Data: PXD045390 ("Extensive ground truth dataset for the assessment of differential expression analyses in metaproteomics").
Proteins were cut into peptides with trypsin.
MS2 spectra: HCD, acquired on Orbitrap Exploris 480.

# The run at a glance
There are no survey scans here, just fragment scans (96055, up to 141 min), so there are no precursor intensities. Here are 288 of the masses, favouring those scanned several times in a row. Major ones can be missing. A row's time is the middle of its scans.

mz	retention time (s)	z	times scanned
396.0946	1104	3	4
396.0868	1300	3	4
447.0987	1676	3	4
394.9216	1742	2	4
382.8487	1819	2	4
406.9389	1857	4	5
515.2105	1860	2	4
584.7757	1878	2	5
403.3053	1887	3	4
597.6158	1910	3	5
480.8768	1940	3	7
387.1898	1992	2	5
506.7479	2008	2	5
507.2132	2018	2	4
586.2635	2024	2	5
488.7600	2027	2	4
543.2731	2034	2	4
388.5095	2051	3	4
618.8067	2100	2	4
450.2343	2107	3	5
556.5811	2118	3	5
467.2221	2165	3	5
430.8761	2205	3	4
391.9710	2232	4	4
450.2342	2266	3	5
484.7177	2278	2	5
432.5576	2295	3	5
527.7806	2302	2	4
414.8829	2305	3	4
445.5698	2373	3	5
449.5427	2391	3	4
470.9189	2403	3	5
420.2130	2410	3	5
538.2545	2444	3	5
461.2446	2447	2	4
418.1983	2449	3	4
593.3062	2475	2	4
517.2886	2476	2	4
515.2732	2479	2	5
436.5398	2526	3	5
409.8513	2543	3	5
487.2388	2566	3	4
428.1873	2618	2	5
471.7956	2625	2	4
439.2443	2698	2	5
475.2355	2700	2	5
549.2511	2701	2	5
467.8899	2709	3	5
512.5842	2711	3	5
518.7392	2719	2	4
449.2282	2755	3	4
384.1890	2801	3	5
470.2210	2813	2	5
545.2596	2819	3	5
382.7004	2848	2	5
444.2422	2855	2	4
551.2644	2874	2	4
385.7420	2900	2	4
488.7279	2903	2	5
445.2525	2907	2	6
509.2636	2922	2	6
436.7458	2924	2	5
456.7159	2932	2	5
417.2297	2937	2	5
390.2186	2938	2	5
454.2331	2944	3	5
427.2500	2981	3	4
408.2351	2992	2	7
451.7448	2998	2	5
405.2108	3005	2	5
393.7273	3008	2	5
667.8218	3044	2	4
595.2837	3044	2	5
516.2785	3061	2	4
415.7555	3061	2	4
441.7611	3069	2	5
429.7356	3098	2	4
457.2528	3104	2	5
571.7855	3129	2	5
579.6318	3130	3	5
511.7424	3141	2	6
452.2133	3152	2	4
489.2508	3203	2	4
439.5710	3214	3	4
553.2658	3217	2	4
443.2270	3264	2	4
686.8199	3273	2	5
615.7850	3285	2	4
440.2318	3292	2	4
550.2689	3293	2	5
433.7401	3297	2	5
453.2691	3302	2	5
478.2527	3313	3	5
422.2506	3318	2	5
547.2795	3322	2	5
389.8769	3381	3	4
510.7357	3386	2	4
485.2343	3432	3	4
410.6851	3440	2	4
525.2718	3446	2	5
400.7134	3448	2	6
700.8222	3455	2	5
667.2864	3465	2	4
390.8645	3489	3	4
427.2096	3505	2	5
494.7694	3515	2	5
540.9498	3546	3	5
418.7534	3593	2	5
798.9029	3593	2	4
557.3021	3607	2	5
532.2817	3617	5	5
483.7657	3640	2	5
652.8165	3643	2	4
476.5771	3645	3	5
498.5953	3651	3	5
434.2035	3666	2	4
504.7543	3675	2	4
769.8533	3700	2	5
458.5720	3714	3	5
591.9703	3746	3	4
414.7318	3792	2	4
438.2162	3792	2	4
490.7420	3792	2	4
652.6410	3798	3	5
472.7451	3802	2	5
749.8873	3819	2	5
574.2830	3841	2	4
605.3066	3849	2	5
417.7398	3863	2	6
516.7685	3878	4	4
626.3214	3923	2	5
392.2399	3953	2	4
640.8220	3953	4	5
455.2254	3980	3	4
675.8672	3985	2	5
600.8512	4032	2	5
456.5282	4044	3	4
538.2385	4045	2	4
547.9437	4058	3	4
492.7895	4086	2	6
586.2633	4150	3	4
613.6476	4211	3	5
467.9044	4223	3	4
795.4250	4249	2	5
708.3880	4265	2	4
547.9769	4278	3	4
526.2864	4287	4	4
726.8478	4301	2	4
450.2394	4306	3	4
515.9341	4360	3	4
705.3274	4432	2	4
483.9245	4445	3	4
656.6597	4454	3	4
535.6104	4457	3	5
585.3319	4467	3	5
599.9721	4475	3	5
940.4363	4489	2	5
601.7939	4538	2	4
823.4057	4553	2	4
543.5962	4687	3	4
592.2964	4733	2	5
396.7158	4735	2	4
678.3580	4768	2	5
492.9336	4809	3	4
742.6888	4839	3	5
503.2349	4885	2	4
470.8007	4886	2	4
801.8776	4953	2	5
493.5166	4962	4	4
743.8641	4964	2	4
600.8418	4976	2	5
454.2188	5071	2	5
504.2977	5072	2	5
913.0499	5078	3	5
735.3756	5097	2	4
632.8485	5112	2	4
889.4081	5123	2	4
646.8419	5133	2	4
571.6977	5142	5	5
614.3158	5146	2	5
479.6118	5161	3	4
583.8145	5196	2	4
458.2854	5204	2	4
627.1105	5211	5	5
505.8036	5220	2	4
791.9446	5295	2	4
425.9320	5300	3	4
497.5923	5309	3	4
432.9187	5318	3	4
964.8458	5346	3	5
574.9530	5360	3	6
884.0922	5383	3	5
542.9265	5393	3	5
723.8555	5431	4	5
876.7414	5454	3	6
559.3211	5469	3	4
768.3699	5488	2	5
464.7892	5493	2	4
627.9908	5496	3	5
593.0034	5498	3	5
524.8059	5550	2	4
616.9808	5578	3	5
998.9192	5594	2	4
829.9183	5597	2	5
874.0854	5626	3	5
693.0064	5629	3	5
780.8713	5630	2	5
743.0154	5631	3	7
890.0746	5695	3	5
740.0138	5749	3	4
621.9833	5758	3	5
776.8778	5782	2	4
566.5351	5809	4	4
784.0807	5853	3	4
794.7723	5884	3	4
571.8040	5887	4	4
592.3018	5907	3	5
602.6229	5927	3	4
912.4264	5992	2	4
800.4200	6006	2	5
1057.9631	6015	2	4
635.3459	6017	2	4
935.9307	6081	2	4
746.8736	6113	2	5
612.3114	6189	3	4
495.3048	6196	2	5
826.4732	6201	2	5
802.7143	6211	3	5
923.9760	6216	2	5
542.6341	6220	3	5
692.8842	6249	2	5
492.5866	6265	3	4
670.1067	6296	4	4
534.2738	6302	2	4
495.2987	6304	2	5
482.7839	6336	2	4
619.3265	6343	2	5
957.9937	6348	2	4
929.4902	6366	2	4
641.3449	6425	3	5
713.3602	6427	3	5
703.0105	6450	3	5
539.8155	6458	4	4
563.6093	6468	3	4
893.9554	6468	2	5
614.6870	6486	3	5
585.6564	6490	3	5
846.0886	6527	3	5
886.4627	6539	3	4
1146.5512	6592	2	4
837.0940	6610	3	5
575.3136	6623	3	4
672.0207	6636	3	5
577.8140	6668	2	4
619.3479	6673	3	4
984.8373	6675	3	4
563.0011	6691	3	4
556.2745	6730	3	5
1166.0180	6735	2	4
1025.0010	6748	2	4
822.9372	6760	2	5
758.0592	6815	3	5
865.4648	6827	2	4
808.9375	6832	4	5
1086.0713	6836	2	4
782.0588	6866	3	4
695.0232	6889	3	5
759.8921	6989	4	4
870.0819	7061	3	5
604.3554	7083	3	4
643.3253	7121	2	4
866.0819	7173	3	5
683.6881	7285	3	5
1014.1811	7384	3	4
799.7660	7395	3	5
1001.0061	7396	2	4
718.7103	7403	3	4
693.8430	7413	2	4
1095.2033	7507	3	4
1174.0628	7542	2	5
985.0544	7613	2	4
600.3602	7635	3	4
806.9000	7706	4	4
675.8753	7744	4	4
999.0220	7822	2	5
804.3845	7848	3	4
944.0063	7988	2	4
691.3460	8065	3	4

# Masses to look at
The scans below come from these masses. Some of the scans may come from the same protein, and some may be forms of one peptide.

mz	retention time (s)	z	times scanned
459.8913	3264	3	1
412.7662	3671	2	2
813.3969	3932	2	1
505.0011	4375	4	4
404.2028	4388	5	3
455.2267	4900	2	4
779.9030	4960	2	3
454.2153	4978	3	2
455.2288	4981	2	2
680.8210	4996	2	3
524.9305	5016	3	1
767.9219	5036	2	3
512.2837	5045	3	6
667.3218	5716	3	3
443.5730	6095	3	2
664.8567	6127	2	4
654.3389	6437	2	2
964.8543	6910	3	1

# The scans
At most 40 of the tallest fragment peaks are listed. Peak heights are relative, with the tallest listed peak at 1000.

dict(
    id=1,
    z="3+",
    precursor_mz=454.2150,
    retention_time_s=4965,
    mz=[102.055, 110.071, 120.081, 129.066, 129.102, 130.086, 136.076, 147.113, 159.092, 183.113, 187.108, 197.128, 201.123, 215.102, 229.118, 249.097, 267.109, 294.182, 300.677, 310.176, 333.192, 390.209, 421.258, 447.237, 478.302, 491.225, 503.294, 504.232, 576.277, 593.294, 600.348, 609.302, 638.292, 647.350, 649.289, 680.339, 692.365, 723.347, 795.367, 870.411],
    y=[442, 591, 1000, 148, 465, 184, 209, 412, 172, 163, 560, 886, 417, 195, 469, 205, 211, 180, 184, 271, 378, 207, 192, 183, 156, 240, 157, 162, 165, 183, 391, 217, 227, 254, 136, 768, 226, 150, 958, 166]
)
Peptide candidates:
1) [Gln->pyro-Glu]-QIEHFFEHYK, very strong, 99%
From: Inorganic pyrophosphatase (ppa, Q1MAP8, Rhizobium johnstonii)
Fragment ions: 102.055 imm(E) | 110.071 imm(H) | 120.081 imm(F) | 129.102 y1-H2O | 130.086 y1-NH3 | 136.076 imm(Y) | 147.113 y1 | 197.128 a2 | 310.176 y2 | 447.237 y3 | 491.225 b4 | 576.277 y4 | 638.292 b5 | 723.347 y5 | 870.411 y6
Probably co-isolated: HAVLPELPLASGR, charge 3, m/z 453.93; its peaks: 390.209 y4 | 421.258 b4 | 503.294 y5 | 600.348 y6 | 647.350 b6

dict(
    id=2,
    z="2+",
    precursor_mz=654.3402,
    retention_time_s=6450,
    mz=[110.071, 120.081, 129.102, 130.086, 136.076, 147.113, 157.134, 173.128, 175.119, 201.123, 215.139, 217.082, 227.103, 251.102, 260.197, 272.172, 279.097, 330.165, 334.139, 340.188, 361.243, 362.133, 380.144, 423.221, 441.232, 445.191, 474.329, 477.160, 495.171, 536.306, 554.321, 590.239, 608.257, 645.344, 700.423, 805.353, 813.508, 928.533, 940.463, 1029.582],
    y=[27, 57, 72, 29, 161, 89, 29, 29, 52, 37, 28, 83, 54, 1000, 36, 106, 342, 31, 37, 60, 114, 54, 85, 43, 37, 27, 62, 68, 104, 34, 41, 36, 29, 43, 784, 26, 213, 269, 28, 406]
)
Peptide candidates:
1) DYTDLPEITLK, very strong, 99%
From: Inorganic pyrophosphatase (ppa, Q1MAP8, Rhizobium johnstonii)
Fragment ions: 129.102 y1-H2O | 130.086 y1-NH3 | 136.076 imm(Y) | 147.113 y1 | 215.139 int. IT | 217.082 int. TD | 227.103 int. PE | 251.102 a2 | 260.197 y2 | 279.097 b2 | 330.165 int. TDL | 340.188 int. LPE | 361.243 y3 | 362.133 b3-H2O | 380.144 b3 | 441.232 int. PEIT | 474.329 y4 | 477.160 b4-H2O | 495.171 b4 | 554.321 int. PEITL | 608.257 b5 | 700.423 y6 | 813.508 y7 | 928.533 y8 | 1029.582 y9

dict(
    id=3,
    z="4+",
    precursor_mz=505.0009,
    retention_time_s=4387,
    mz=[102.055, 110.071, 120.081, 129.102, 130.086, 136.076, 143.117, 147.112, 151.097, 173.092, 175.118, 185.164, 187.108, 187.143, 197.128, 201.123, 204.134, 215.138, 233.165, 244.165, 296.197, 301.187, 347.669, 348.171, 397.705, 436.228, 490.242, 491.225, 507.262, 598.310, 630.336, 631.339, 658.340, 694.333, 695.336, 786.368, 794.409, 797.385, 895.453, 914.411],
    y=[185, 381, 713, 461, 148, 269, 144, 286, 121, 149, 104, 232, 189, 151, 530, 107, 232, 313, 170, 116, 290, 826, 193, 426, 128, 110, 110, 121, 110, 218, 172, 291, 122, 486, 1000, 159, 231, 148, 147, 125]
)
Peptide candidates:
1) QIEHFFEHYKDLEPGK, strong, 90%
From: Inorganic pyrophosphatase (ppa, Q1MAP8, Rhizobium johnstonii)
Fragment ions: 102.055 imm(E) | 110.071 imm(H) | 120.081 imm(F) | 129.102 y1-H2O | 130.086 y1-NH3 | 136.076 imm(Y) | 147.112 y1 | 151.097 y3(2+) | 187.108 y2-NH3 | 204.134 y2 | 301.187 y3 | 490.242 b4-H2O | 491.225 b4-NH3 | 658.340 y6 | 914.411 b7-NH3

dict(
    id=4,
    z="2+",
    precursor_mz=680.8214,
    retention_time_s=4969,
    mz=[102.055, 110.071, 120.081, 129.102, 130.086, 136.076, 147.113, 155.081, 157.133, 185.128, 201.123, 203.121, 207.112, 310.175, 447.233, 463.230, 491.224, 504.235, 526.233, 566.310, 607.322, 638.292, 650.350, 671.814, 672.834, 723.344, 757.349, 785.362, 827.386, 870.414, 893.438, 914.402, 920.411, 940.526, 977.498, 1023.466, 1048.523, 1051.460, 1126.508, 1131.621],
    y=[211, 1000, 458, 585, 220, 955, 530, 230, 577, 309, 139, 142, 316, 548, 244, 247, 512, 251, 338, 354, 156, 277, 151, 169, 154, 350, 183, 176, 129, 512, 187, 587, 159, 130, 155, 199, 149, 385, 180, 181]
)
Same neutral mass as scan 1, at another charge and at about the same time. Recurring here: that scan's b4, b5, y1, y2, y3, y5 and y6.
Peptide candidates:
1) [Gln->pyro-Glu]-QIEHFFEHYK, very strong, 99%
From: Inorganic pyrophosphatase (ppa, Q1MAP8, Rhizobium johnstonii)
Fragment ions: 102.055 imm(E) | 110.071 imm(H) | 120.081 imm(F) | 129.102 y1-H2O | 130.086 y1-NH3 | 136.076 imm(Y) | 147.113 y1 | 207.112 b2-H2O | 310.175 y2 | 447.233 y3 | 463.230 a4 | 491.224 b4 | 504.235 y7(2+) | 526.233 b8(2+) | 638.292 b5 | 671.814 p-H2O(2+) | 723.344 y5 | 785.362 b6 | 870.414 y6 | 914.402 b7 | 1023.466 a8 | 1051.460 b8

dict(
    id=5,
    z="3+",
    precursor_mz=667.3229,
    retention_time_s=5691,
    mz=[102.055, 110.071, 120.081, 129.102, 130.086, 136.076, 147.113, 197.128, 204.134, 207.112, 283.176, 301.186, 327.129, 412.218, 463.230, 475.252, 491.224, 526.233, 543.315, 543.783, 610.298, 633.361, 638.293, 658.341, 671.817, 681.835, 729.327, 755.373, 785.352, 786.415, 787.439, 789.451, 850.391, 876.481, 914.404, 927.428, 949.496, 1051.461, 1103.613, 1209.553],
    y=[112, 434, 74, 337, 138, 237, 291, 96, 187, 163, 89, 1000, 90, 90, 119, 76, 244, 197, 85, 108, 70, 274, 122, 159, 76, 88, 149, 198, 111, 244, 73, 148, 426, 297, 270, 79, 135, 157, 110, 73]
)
Relative to scan 3, this peptide measures about 17.03 Da lighter. Recurring here: scan 3's y1, y2, y3 and y6.
Peptide candidates:
1) [Gln->pyro-Glu]-QIEHFFEHYKDLEPGK, very strong, 99%
From: Inorganic pyrophosphatase (ppa, Q1MAP8, Rhizobium johnstonii)
Fragment ions: 102.055 imm(E) | 110.071 imm(H) | 120.081 imm(F) | 129.102 y1-H2O | 130.086 y1-NH3 | 136.076 imm(Y) | 147.113 y1 | 197.128 a2 | 204.134 y2 | 207.112 b2-H2O | 283.176 y3-H2O | 301.186 y3 | 412.218 y4-H2O | 463.230 a4 | 475.252 y8(2+) | 491.224 b4 | 526.233 b8(2+) | 543.315 y5 | 543.783 y9(2+) | 610.298 a5 | 638.293 b5 | 658.341 y6 | 671.817 b10(2+) | 681.835 y11(2+) | 729.327 b11(2+) | 755.373 y12(2+) | 850.391 b13(2+) | 914.404 b7 | 927.428 b15(2+) | 949.496 y8 | 1051.461 b8
Probably co-isolated: ETGGLSGVPLFEK, charge 2, m/z 667.35; its peaks: 633.361 y5 | 789.451 y7 | 876.481 y8 | 1103.613 y11

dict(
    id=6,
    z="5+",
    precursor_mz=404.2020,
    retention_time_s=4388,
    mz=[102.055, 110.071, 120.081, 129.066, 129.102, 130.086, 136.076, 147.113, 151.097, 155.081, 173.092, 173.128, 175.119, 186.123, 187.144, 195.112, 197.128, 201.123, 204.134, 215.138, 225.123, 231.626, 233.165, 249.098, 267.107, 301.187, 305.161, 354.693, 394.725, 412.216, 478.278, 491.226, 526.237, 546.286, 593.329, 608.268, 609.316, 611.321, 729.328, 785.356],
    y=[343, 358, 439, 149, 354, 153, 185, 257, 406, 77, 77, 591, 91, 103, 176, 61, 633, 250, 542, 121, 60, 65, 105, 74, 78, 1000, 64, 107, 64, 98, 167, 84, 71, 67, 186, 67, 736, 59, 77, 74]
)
Same neutral mass as scan 3, in a different charge state and at about the same time. The peaks in common include scan 3's y1, y2, y3 and y3(2+).
Peptide candidates:
1) QIEHFFEHYKDLEPGK, weak, 60%
From: Inorganic pyrophosphatase (ppa, Q1MAP8, Rhizobium johnstonii), if the peptide is right
Fragment ions: 102.055 imm(E) | 110.071 imm(H) | 120.081 imm(F) | 129.102 y1-H2O | 130.086 y1-NH3 | 136.076 imm(Y) | 147.113 y1 | 151.097 y3(2+) | 155.081 int. PG | 186.123 y2-H2O | 204.134 y2 | 225.123 b2-NH3 | 249.098 int. EH-H2O | 267.107 int. EH | 301.187 y3 | 412.216 y4-H2O | 491.226 b4-NH3 | 526.237 b8-NH3(2+) | 729.328 b11-NH3(2+) | 785.356 b6-NH3

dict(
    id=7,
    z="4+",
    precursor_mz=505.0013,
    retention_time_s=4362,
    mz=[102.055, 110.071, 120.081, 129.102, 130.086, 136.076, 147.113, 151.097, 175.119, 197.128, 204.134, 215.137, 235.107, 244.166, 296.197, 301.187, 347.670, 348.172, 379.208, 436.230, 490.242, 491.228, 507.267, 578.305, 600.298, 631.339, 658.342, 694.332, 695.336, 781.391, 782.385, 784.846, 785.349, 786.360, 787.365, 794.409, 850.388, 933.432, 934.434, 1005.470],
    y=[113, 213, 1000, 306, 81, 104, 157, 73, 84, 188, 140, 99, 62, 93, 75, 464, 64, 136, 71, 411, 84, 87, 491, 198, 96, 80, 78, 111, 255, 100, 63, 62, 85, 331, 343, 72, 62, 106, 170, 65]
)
Same precursor as scan 3 and at about the same time. The peaks in common include scan 3's y1, y2, y3, y3(2+) and y6.
Peptide candidates:
1) QIEHFFEHYKDLEPGK, strong, 90%
From: Inorganic pyrophosphatase (ppa, Q1MAP8, Rhizobium johnstonii)
Fragment ions: 102.055 imm(E) | 110.071 imm(H) | 120.081 imm(F) | 129.102 y1-H2O | 130.086 y1-NH3 | 136.076 imm(Y) | 147.113 y1 | 151.097 y3(2+) | 204.134 y2 | 301.187 y3 | 490.242 b4-H2O | 491.228 b4-NH3 | 658.342 y6 | 850.388 b13-NH3(2+)
Probably co-isolated: KNEEVADFAAGFGR, charge 3, m/z 504.25; its peaks: 175.119 y1 | 379.208 y3 | 436.230 y4 | 507.267 y5 | 578.305 y6 | 600.298 b5 | 786.360 b7 | 933.432 b8

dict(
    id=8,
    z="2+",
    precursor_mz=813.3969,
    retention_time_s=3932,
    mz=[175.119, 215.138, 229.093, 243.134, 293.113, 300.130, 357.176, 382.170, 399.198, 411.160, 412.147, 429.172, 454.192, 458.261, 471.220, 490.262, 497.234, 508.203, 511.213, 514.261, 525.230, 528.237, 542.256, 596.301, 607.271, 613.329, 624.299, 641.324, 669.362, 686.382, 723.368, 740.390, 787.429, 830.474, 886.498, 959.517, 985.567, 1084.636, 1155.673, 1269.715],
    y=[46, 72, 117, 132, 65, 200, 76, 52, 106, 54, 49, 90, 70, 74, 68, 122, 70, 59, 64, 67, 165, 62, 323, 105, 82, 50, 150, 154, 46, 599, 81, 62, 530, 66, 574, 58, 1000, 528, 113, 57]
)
Peptide candidates:
1) YEMDKEAGTLVVDR, strong, 90%
From: Inorganic pyrophosphatase (ppa, Q1MAP8, Rhizobium johnstonii)
Fragment ions: 175.119 y1 | 293.113 b2 | 830.474 y8 | 959.517 y9
Probably co-isolated: LENNAVVVTPVNQTK, charge 2, m/z 813.44; its peaks: 243.134 b2 | 357.176 b3 | 471.220 b4 | 490.262 y4 | 542.256 b5 | 641.324 b6 | 686.382 y6 | 740.390 b7 | 787.429 y7 | 886.498 y8 | 985.567 y9 | 1084.636 y10 | 1155.673 y11 | 1269.715 y12

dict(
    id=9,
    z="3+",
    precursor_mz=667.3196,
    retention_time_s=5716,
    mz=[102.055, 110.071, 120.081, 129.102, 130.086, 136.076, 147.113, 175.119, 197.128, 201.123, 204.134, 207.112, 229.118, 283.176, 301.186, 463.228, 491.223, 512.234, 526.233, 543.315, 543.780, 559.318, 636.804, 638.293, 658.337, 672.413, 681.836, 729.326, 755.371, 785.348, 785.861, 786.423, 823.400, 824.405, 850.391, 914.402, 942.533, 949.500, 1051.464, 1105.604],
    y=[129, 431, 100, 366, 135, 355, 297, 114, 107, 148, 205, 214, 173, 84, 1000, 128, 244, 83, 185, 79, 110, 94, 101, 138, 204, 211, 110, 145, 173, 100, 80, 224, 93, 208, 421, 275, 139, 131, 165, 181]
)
The same precursor as scan 5 and at about the same time. Shared peaks include scan 5's y2, y3, y5, y6, y8, y9(2+), y11(2+) and y12(2+).
Peptide candidates:
1) [Gln->pyro-Glu]-QIEHFFEHYKDLEPGK, very strong, 99%
From: Inorganic pyrophosphatase (ppa, Q1MAP8, Rhizobium johnstonii)
Fragment ions: 102.055 imm(E) | 110.071 imm(H) | 120.081 imm(F) | 129.102 y1-H2O | 130.086 y1-NH3 | 136.076 imm(Y) | 147.113 y1 | 197.128 a2 | 201.123 int. DL-CO | 204.134 y2 | 207.112 b2-H2O | 229.118 int. DL | 283.176 y3-H2O | 301.186 y3 | 463.228 a4 | 491.223 b4 | 526.233 b8(2+) | 543.315 y5 | 543.780 y9(2+) | 638.293 b5 | 658.337 y6 | 681.836 y11(2+) | 729.326 b11(2+) | 755.371 y12(2+) | 785.861 b12(2+) | 850.391 b13(2+) | 914.402 b7 | 949.500 y8 | 1051.464 b8

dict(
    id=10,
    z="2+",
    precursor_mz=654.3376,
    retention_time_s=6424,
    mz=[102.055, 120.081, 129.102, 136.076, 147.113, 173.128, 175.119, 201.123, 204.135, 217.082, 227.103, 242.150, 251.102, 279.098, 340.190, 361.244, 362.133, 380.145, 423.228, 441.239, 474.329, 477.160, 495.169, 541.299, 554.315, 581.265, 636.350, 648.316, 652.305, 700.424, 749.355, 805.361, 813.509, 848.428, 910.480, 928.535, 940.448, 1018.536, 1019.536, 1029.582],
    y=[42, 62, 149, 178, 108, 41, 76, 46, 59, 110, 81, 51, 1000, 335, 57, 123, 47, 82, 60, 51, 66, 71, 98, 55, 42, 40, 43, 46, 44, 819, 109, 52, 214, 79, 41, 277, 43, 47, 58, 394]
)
The same precursor as scan 2 and at about the same time. The peaks in common include that scan's b4, y1, y3, y4, y6, y7, y8 and y9.
Peptide candidates:
1) DYTDLPEITLK, very strong, 99%
From: Inorganic pyrophosphatase (ppa, Q1MAP8, Rhizobium johnstonii)
Fragment ions: 102.055 imm(E) | 129.102 y1-H2O | 136.076 imm(Y) | 147.113 y1 | 217.082 int. TD | 227.103 int. PE | 251.102 a2 | 279.098 b2 | 340.190 int. LPE | 361.244 y3 | 362.133 b3-H2O | 380.145 b3 | 474.329 y4 | 477.160 b4-H2O | 495.169 b4 | 554.315 int. PEITL | 700.424 y6 | 813.509 y7 | 928.535 y8 | 1029.582 y9

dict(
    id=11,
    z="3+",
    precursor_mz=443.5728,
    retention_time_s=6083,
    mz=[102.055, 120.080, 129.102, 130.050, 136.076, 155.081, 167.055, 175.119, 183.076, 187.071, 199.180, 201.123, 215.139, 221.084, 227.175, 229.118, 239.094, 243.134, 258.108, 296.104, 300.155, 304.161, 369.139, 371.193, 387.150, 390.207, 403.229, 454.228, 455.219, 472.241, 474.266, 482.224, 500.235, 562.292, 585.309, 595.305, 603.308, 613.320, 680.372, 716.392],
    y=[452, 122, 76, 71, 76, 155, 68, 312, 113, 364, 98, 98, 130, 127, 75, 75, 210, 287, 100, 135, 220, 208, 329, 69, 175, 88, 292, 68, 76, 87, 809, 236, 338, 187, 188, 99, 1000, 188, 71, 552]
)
Peptide candidates:
1) EAGELILEAVER, very strong, 99%
From: Inorganic pyrophosphatase (ppa, Q1MAP8, Rhizobium johnstonii)
Fragment ions: 102.055 a1 | 175.119 y1 | 183.076 b2-H2O | 187.071 int. GE | 199.180 int. LI-CO | 201.123 int. VE-CO | 215.139 int. EL-CO | 227.175 int. LI | 229.118 int. VE | 243.134 int. EL | 258.108 b3 | 300.155 int. GEL | 304.161 y2 | 369.139 b4-H2O | 371.193 int. AGEL | 387.150 b4 | 403.229 y3 | 472.241 a5 | 474.266 y4 | 482.224 b5-H2O | 500.235 b5 | 595.305 b6-H2O | 603.308 y5 | 613.320 b6 | 716.392 y6

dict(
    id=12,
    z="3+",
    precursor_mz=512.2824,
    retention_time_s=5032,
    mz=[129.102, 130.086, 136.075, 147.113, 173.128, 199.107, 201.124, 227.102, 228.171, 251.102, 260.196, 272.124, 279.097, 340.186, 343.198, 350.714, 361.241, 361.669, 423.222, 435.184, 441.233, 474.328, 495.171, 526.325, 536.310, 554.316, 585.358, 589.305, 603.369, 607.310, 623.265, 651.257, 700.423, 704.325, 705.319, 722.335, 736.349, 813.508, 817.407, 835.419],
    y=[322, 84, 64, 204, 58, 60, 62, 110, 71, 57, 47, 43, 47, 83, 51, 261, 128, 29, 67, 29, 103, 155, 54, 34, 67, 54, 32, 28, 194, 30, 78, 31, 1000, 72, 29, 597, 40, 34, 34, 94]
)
Relative to scan 2, this peptide measures about 227.16 Da heavier. Shared peaks include that scan's y1, y2, y3, y4, y6 and y7. Shifted by that mass: that scan's b3 to 607.310 (b5 here), b4 to 722.335 (b6 here), b5 to 835.419 (b7 here).
Peptide candidates:
1) VKDYTDLPEITLK, very strong, 99%
From: Inorganic pyrophosphatase (ppa, Q1MAP8, Rhizobium johnstonii)
Fragment ions: 129.102 y1-H2O | 130.086 y1-NH3 | 136.075 imm(Y) | 147.113 y1 | 199.107 int. PE-CO | 227.102 int. PE | 228.171 b2 | 251.102 int. DY-CO | 260.196 y2 | 279.097 int. DY | 340.186 int. LPE | 343.198 b3 | 350.714 y6(2+) | 361.241 y3 | 361.669 b6(2+) | 441.233 int. PEIT | 474.328 y4 | 495.171 int. DYTD | 554.316 int. PEITL | 585.358 y5-H2O | 603.369 y5 | 607.310 b5 | 700.423 y6 | 704.325 b6-H2O | 722.335 b6 | 813.508 y7 | 817.407 b7-H2O | 835.419 b7

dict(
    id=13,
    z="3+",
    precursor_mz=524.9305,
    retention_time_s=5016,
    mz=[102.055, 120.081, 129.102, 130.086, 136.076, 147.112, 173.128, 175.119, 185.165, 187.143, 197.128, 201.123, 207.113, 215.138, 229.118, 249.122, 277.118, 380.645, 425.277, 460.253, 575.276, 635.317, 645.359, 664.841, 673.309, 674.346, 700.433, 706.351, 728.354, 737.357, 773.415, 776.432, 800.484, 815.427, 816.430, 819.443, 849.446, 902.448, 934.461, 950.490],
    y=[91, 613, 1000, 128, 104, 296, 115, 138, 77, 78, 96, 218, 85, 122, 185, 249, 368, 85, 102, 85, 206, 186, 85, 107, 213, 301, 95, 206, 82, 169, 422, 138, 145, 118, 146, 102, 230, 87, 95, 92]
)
Peptide candidates:
1) VKDYTDLPEITLK with a calcium ion in place of two protons (+37.947 Da) (unlocalised), weak, 40%
From: Inorganic pyrophosphatase (ppa, Q1MAP8, Rhizobium johnstonii), if the peptide is right
Fragment ions: 102.055 imm(E) | 129.102 y1-H2O | 130.086 y1-NH3 | 136.076 imm(Y) | 147.112 y1 | 380.645 b6(2+) | 673.309 y11(2+) | 700.433 y6 | 728.354 y12-H2O(2+) | 737.357 y12(2+)

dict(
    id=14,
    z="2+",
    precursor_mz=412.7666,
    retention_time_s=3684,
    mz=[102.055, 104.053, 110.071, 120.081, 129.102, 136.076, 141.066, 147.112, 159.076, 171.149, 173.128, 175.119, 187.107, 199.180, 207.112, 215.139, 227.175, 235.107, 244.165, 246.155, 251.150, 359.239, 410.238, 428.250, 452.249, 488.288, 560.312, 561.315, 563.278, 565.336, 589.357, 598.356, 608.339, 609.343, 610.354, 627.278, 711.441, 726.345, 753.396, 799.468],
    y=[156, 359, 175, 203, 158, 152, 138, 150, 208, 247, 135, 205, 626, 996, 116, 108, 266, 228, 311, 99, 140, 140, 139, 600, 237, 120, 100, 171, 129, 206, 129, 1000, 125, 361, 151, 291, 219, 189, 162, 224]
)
Peptide candidates:
1) IIAVPSPK, very strong, 99%
From: Inorganic pyrophosphatase (ppa, Q1MAP8, Rhizobium johnstonii)
Fragment ions: 129.102 y1-H2O | 147.112 y1 | 199.180 a2 | 227.175 b2 | 244.165 y2 | 410.238 y4-H2O | 428.250 y4 | 598.356 y6 | 711.441 y7

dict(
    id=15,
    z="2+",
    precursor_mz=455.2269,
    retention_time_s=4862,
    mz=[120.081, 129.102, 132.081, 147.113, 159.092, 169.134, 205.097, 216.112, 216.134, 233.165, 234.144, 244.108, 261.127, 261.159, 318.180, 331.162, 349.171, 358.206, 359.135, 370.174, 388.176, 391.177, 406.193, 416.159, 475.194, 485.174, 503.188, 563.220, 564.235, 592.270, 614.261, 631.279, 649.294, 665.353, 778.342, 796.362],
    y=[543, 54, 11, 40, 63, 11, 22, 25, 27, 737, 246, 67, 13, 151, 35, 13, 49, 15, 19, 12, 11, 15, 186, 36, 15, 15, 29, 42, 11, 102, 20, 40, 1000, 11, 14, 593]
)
Peptide candidates:
1) IFGWGDSK, very strong, 99%
From: Inorganic pyrophosphatase (ppa, Q1MAP8, Rhizobium johnstonii)
Fragment ions: 120.081 imm(F) | 129.102 y1-H2O | 147.113 y1 | 159.092 imm(W) | 205.097 int. FG | 216.112 int. GW-CO | 216.134 y2-H2O | 233.165 a2 | 234.144 y2 | 244.108 int. GW | 261.159 b2 | 318.180 b3 | 331.162 y3-H2O | 349.171 y3 | 359.135 int. WGD | 391.177 int. FGW | 406.193 y4 | 416.159 int. GWGD | 592.270 y5 | 631.279 y6-H2O | 649.294 y6 | 796.362 y7

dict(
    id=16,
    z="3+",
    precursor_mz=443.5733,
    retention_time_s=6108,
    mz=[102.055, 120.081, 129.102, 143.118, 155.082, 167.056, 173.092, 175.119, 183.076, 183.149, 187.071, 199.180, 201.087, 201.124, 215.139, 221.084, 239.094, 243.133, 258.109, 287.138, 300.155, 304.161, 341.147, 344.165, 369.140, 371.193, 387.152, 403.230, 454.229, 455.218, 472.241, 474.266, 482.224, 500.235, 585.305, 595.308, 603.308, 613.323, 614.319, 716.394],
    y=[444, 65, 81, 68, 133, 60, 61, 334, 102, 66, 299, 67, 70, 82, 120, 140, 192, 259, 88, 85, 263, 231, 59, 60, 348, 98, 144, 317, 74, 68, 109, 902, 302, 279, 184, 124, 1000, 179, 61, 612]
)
The same precursor as scan 11 and at about the same time. Recurring here: scan 11's b5, b6, y1, y2, y3, y4, y5 and y6.
Peptide candidates:
1) EAGELILEAVER, very strong, 99%
From: Inorganic pyrophosphatase (ppa, Q1MAP8, Rhizobium johnstonii)
Fragment ions: 102.055 a1 | 173.092 a2 | 175.119 y1 | 183.076 b2-H2O | 187.071 int. GE | 201.087 b2 | 215.139 int. EL-CO | 243.133 int. EL | 258.109 b3 | 287.138 y2-NH3 | 300.155 int. GEL | 304.161 y2 | 369.140 b4-H2O | 371.193 int. AGEL | 387.152 b4 | 403.230 y3 | 472.241 a5 | 474.266 y4 | 482.224 b5-H2O | 500.235 b5 | 585.305 y5-H2O | 595.308 b6-H2O | 603.308 y5 | 613.323 b6 | 716.394 y6

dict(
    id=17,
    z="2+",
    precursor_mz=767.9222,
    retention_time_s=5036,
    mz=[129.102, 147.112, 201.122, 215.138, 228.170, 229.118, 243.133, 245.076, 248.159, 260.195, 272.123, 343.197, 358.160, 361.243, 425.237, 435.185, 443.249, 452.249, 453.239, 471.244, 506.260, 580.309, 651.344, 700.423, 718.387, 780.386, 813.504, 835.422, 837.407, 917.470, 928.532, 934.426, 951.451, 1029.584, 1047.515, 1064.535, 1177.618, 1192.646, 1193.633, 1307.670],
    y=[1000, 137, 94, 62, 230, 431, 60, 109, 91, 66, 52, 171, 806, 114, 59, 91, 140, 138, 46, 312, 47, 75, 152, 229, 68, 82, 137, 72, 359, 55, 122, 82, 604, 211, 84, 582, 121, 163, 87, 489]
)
Same neutral mass as scan 12, at another charge and at about the same time. The peaks in common include scan 12's b2, b3, b7, y1, y2, y3, y6 and y7.
Peptide candidates:
1) VKDYTDLPEITLK, very strong, 99%
From: Inorganic pyrophosphatase (ppa, Q1MAP8, Rhizobium johnstonii)
Fragment ions: 129.102 y1-H2O | 147.112 y1 | 228.170 b2 | 260.195 y2 | 343.197 b3 | 361.243 y3 | 506.260 b4 | 700.423 y6 | 718.387 y12(2+) | 813.504 y7 | 835.422 b7 | 928.532 y8 | 1029.584 y9 | 1192.646 y10 | 1307.670 y11
Probably co-isolated: LDEILNGEAQGFTK, charge 2, m/z 767.89; its peaks: 229.118 b2 | 248.159 y2 | 358.160 b3 | 452.249 y4 | 471.244 b4 | 580.309 y5 | 651.344 y6 | 780.386 y7 | 837.407 y8 | 951.451 y9 | 1064.535 y10 | 1177.618 y11

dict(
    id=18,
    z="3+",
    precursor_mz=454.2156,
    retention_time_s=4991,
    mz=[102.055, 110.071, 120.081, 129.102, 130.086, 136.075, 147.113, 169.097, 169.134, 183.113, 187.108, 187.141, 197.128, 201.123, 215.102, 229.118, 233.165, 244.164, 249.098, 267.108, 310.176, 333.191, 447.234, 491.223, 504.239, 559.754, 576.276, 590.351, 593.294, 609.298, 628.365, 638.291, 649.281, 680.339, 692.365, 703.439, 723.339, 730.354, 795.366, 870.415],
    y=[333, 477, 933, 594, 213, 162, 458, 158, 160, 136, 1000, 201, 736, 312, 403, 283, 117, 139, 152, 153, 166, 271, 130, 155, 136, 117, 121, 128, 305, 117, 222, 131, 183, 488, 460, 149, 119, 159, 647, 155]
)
The same precursor as scan 1 and at about the same time. Recurring here: that scan's b4, b5, y1, y2, y3, y4, y5 and y6.
Peptide candidates:
1) [Gln->pyro-Glu]-QIEHFFEHYK, very strong, 99%
From: Inorganic pyrophosphatase (ppa, Q1MAP8, Rhizobium johnstonii)
Fragment ions: 102.055 imm(E) | 110.071 imm(H) | 120.081 imm(F) | 129.102 y1-H2O | 130.086 y1-NH3 | 136.075 imm(Y) | 147.113 y1 | 197.128 a2 | 310.176 y2 | 447.234 y3 | 491.223 b4 | 504.239 y7(2+) | 559.754 y8-H2O(2+) | 576.276 y4 | 638.291 b5 | 723.339 y5 | 870.415 y6

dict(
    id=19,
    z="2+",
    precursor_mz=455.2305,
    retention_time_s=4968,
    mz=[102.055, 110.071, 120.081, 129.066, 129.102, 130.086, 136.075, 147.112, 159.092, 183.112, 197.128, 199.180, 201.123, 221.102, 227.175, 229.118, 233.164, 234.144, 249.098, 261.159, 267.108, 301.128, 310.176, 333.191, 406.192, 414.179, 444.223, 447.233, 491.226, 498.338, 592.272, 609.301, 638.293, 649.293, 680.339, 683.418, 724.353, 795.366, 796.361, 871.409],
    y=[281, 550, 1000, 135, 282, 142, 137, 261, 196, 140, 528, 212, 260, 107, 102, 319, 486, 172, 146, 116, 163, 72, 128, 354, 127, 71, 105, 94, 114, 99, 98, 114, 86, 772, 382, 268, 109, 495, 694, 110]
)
Same precursor as scan 15, but 2 min later. Shared peaks include scan 15's b2, y1, y2, y4, y5, y6 and y7.
Peptide candidates:
1) IFGWGDSK, strong, 90%
From: Inorganic pyrophosphatase (ppa, Q1MAP8, Rhizobium johnstonii)
Fragment ions: 120.081 imm(F) | 129.102 y1-H2O | 130.086 y1-NH3 | 147.112 y1 | 159.092 imm(W) | 233.164 a2 | 234.144 y2 | 261.159 b2 | 301.128 int. GWG | 406.192 y4 | 592.272 y5 | 649.293 y6 | 796.361 y7

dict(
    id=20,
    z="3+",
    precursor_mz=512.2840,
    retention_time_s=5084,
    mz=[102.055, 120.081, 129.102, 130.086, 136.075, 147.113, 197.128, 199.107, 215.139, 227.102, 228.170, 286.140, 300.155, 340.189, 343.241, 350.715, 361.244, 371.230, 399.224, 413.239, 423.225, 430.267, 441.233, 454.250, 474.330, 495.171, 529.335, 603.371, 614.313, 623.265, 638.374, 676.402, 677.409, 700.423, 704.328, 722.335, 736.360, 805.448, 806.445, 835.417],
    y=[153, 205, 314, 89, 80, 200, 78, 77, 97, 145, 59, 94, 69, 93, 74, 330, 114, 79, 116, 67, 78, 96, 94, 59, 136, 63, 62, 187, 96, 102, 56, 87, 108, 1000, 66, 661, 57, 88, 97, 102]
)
The same neutral mass as scan 17, at another charge. The peaks in common include that scan's b2, b7, y1, y3 and y6.
Peptide candidates:
1) VKDYTDLPEITLK, very strong, 99%
From: Inorganic pyrophosphatase (ppa, Q1MAP8, Rhizobium johnstonii)
Fragment ions: 102.055 imm(E) | 129.102 y1-H2O | 130.086 y1-NH3 | 136.075 imm(Y) | 147.113 y1 | 197.128 int. IT-H2O | 199.107 int. PE-CO | 215.139 int. IT | 227.102 int. PE | 228.170 b2 | 340.189 int. LPE | 350.715 y6(2+) | 361.244 y3 | 441.233 int. PEIT | 474.330 y4 | 495.171 int. DYTD | 603.371 y5 | 700.423 y6 | 704.328 b6-H2O | 722.335 b6 | 835.417 b7
Probably co-isolated: DKTTPALEFVSPVK, charge 3, m/z 511.28; its peaks: 430.267 y4 | 529.335 y5 | 614.313 b6 | 676.402 y6 | 805.448 y7

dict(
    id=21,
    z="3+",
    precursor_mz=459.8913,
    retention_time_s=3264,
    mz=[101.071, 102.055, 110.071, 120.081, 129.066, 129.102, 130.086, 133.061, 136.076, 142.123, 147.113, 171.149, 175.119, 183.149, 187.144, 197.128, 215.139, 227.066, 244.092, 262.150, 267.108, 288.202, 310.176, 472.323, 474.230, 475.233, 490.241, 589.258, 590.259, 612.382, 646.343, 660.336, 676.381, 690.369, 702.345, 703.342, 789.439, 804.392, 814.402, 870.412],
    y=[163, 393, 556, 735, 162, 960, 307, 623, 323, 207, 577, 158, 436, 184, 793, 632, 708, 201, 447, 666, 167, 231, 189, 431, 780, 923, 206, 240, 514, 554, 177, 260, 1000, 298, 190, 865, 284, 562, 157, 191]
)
Relative to scan 4, the neutral mass is about 17.02 Da heavier. Recurring here: that scan's y1, y2 and y6.
Peptide candidates:
1) QIEHFFEHYK, strong, 90%
From: Inorganic pyrophosphatase (ppa, Q1MAP8, Rhizobium johnstonii)
Fragment ions: 101.071 a1 | 102.055 imm(E) | 110.071 imm(H) | 120.081 imm(F) | 129.102 y1-H2O | 130.086 y1-NH3 | 136.076 imm(Y) | 147.113 y1 | 310.176 y2 | 490.241 b4-H2O | 870.412 y6

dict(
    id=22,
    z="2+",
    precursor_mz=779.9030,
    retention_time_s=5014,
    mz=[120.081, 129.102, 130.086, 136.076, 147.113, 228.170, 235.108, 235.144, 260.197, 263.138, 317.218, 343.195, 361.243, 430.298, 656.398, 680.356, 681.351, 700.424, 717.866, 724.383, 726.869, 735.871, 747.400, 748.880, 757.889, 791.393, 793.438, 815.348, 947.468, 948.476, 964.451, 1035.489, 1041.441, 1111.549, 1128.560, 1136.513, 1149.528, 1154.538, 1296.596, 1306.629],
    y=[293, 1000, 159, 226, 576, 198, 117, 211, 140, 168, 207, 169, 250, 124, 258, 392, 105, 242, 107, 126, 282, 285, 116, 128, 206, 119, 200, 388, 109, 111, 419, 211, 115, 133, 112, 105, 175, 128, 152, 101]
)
Relative to scan 20, the neutral mass is about 23.96 Da heavier. The peaks in common include that scan's b2, y1, y3 and y6.
Peptide candidates:
1) VKDYTDLPEITLK with an aluminium ion in place of three protons (+23.958 Da) (unlocalised), strong, 90%
From: Inorganic pyrophosphatase (ppa, Q1MAP8, Rhizobium johnstonii)
Fragment ions: 129.102 y1-H2O | 130.086 y1-NH3 | 136.076 imm(Y) | 147.113 y1 | 228.170 b2 | 260.197 y2 | 343.195 b3 | 361.243 y3 | 700.424 y6

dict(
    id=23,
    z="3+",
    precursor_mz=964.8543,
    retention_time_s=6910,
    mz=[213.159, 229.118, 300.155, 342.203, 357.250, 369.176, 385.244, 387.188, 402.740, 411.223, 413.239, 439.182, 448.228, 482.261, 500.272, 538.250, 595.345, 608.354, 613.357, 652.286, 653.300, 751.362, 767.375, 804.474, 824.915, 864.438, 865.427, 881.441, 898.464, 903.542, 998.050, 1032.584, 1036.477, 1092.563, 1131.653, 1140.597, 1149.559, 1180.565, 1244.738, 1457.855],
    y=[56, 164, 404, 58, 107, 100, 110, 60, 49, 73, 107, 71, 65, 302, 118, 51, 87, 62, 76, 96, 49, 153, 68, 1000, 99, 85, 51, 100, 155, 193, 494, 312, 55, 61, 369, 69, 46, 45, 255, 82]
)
Peptide candidates:
1) IDAISIGNNPPEDVNVIVEVPVGGHPIK, very strong, 99%
From: Inorganic pyrophosphatase (ppa, Q1MAP8, Rhizobium johnstonii)
Fragment ions: 213.159 int. VI | 229.118 b2 | 300.155 b3 | 342.203 int. IVE | 357.250 y3 | 385.244 a4 | 387.188 int. DAIS | 402.740 y8(2+) | 413.239 b4 | 439.182 int. PPED | 448.228 int. PVGGH | 482.261 b5-H2O | 500.272 b5 | 538.250 int. PPEDV | 595.345 b6-H2O | 608.354 y6 | 613.357 b6 | 804.474 y8 | 881.441 b9-NH3 | 898.464 b9 | 903.542 y9 | 998.050 y19(2+) | 1032.584 y10 | 1092.563 b11 | 1131.653 y11 | 1140.597 y22(2+) | 1244.738 y12 | 1457.855 y14

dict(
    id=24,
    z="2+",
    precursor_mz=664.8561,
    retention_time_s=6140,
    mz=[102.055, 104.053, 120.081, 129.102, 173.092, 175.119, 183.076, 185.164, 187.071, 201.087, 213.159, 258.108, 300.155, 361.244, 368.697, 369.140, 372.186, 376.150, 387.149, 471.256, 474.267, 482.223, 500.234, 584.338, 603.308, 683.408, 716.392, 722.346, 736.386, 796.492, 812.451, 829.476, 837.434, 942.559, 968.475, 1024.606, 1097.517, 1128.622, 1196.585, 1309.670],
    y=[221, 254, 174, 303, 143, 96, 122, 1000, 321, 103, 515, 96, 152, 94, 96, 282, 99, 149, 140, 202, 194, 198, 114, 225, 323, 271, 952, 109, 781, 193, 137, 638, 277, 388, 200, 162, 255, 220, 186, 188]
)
The same neutral mass as scan 16, in a different charge state. Shared peaks include scan 16's b2, b3, b4, b5, y1, y4, y5 and y6.
Peptide candidates:
1) EAGELILEAVER, very strong, 99%
From: Inorganic pyrophosphatase (ppa, Q1MAP8, Rhizobium johnstonii)
Fragment ions: 102.055 a1 | 173.092 a2 | 175.119 y1 | 183.076 b2-H2O | 187.071 int. GE | 201.087 b2 | 258.108 b3 | 300.155 int. GEL | 369.140 b4-H2O | 387.149 b4 | 474.267 y4 | 482.223 b5-H2O | 500.234 b5 | 603.308 y5 | 716.392 y6 | 812.451 y7-NH3 | 829.476 y7 | 837.434 b8-H2O | 942.559 y8 | 1128.622 y10
Probably co-isolated: VLAGDKVLVEMTPYDLTK, charge 3, m/z 664.69; its peaks: 213.159 b2 | 361.244 y3 | 584.338 b6 | 683.408 b7 | 736.386 y6 | 796.492 b8 | 968.475 y8 | 1024.606 b10 | 1097.517 y9 | 1196.585 y10 | 1309.670 y11

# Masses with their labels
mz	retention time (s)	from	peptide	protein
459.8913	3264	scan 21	QIEHFFEHYK	ppa
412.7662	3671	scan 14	IIAVPSPK	ppa
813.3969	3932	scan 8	YEMDKEAGTLVVDR	ppa
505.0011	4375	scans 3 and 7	QIEHFFEHYKDLEPGK	ppa
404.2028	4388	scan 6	QIEHFFEHYKDLEPGK (uncertain)	ppa, if the peptide is right
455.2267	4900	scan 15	IFGWGDSK	ppa
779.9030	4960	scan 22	VKDYTDLPEITLK and an aluminium ion in place of three protons (+23.958 Da), position not fixed by the fragments	ppa
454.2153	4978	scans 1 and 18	[Gln->pyro-Glu]-QIEHFFEHYK	ppa
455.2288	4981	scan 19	IFGWGDSK	ppa
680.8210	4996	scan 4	[Gln->pyro-Glu]-QIEHFFEHYK	ppa
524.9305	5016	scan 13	VKDYTDLPEITLK, carrying a calcium ion in place of two protons (+37.947 Da) at an undetermined site (only a guess)	ppa, if the peptide is right
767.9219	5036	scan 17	VKDYTDLPEITLK	ppa
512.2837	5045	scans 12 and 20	VKDYTDLPEITLK	ppa
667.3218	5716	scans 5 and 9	[Gln->pyro-Glu]-QIEHFFEHYKDLEPGK	ppa
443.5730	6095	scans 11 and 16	EAGELILEAVER	ppa
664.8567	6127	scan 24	EAGELILEAVER	ppa
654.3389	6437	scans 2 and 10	DYTDLPEITLK	ppa
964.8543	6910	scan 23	IDAISIGNNPPEDVNVIVEVPVGGHPIK	ppa

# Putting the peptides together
- Scans 1, 2, 3, 4, 5, 7, 8, 9, 10, 11, 12, 14, 15, 16, 17, 18, 19, 20, 21, 22, 23 and 24: 9 peptides of Inorganic pyrophosphatase (ppa, Q1MAP8, Rhizobium johnstonii). These scans cover residues 3-44, 106-113, 121-149 and 153-172 of its 177 residues. Scans 6 and 13 may belong here too.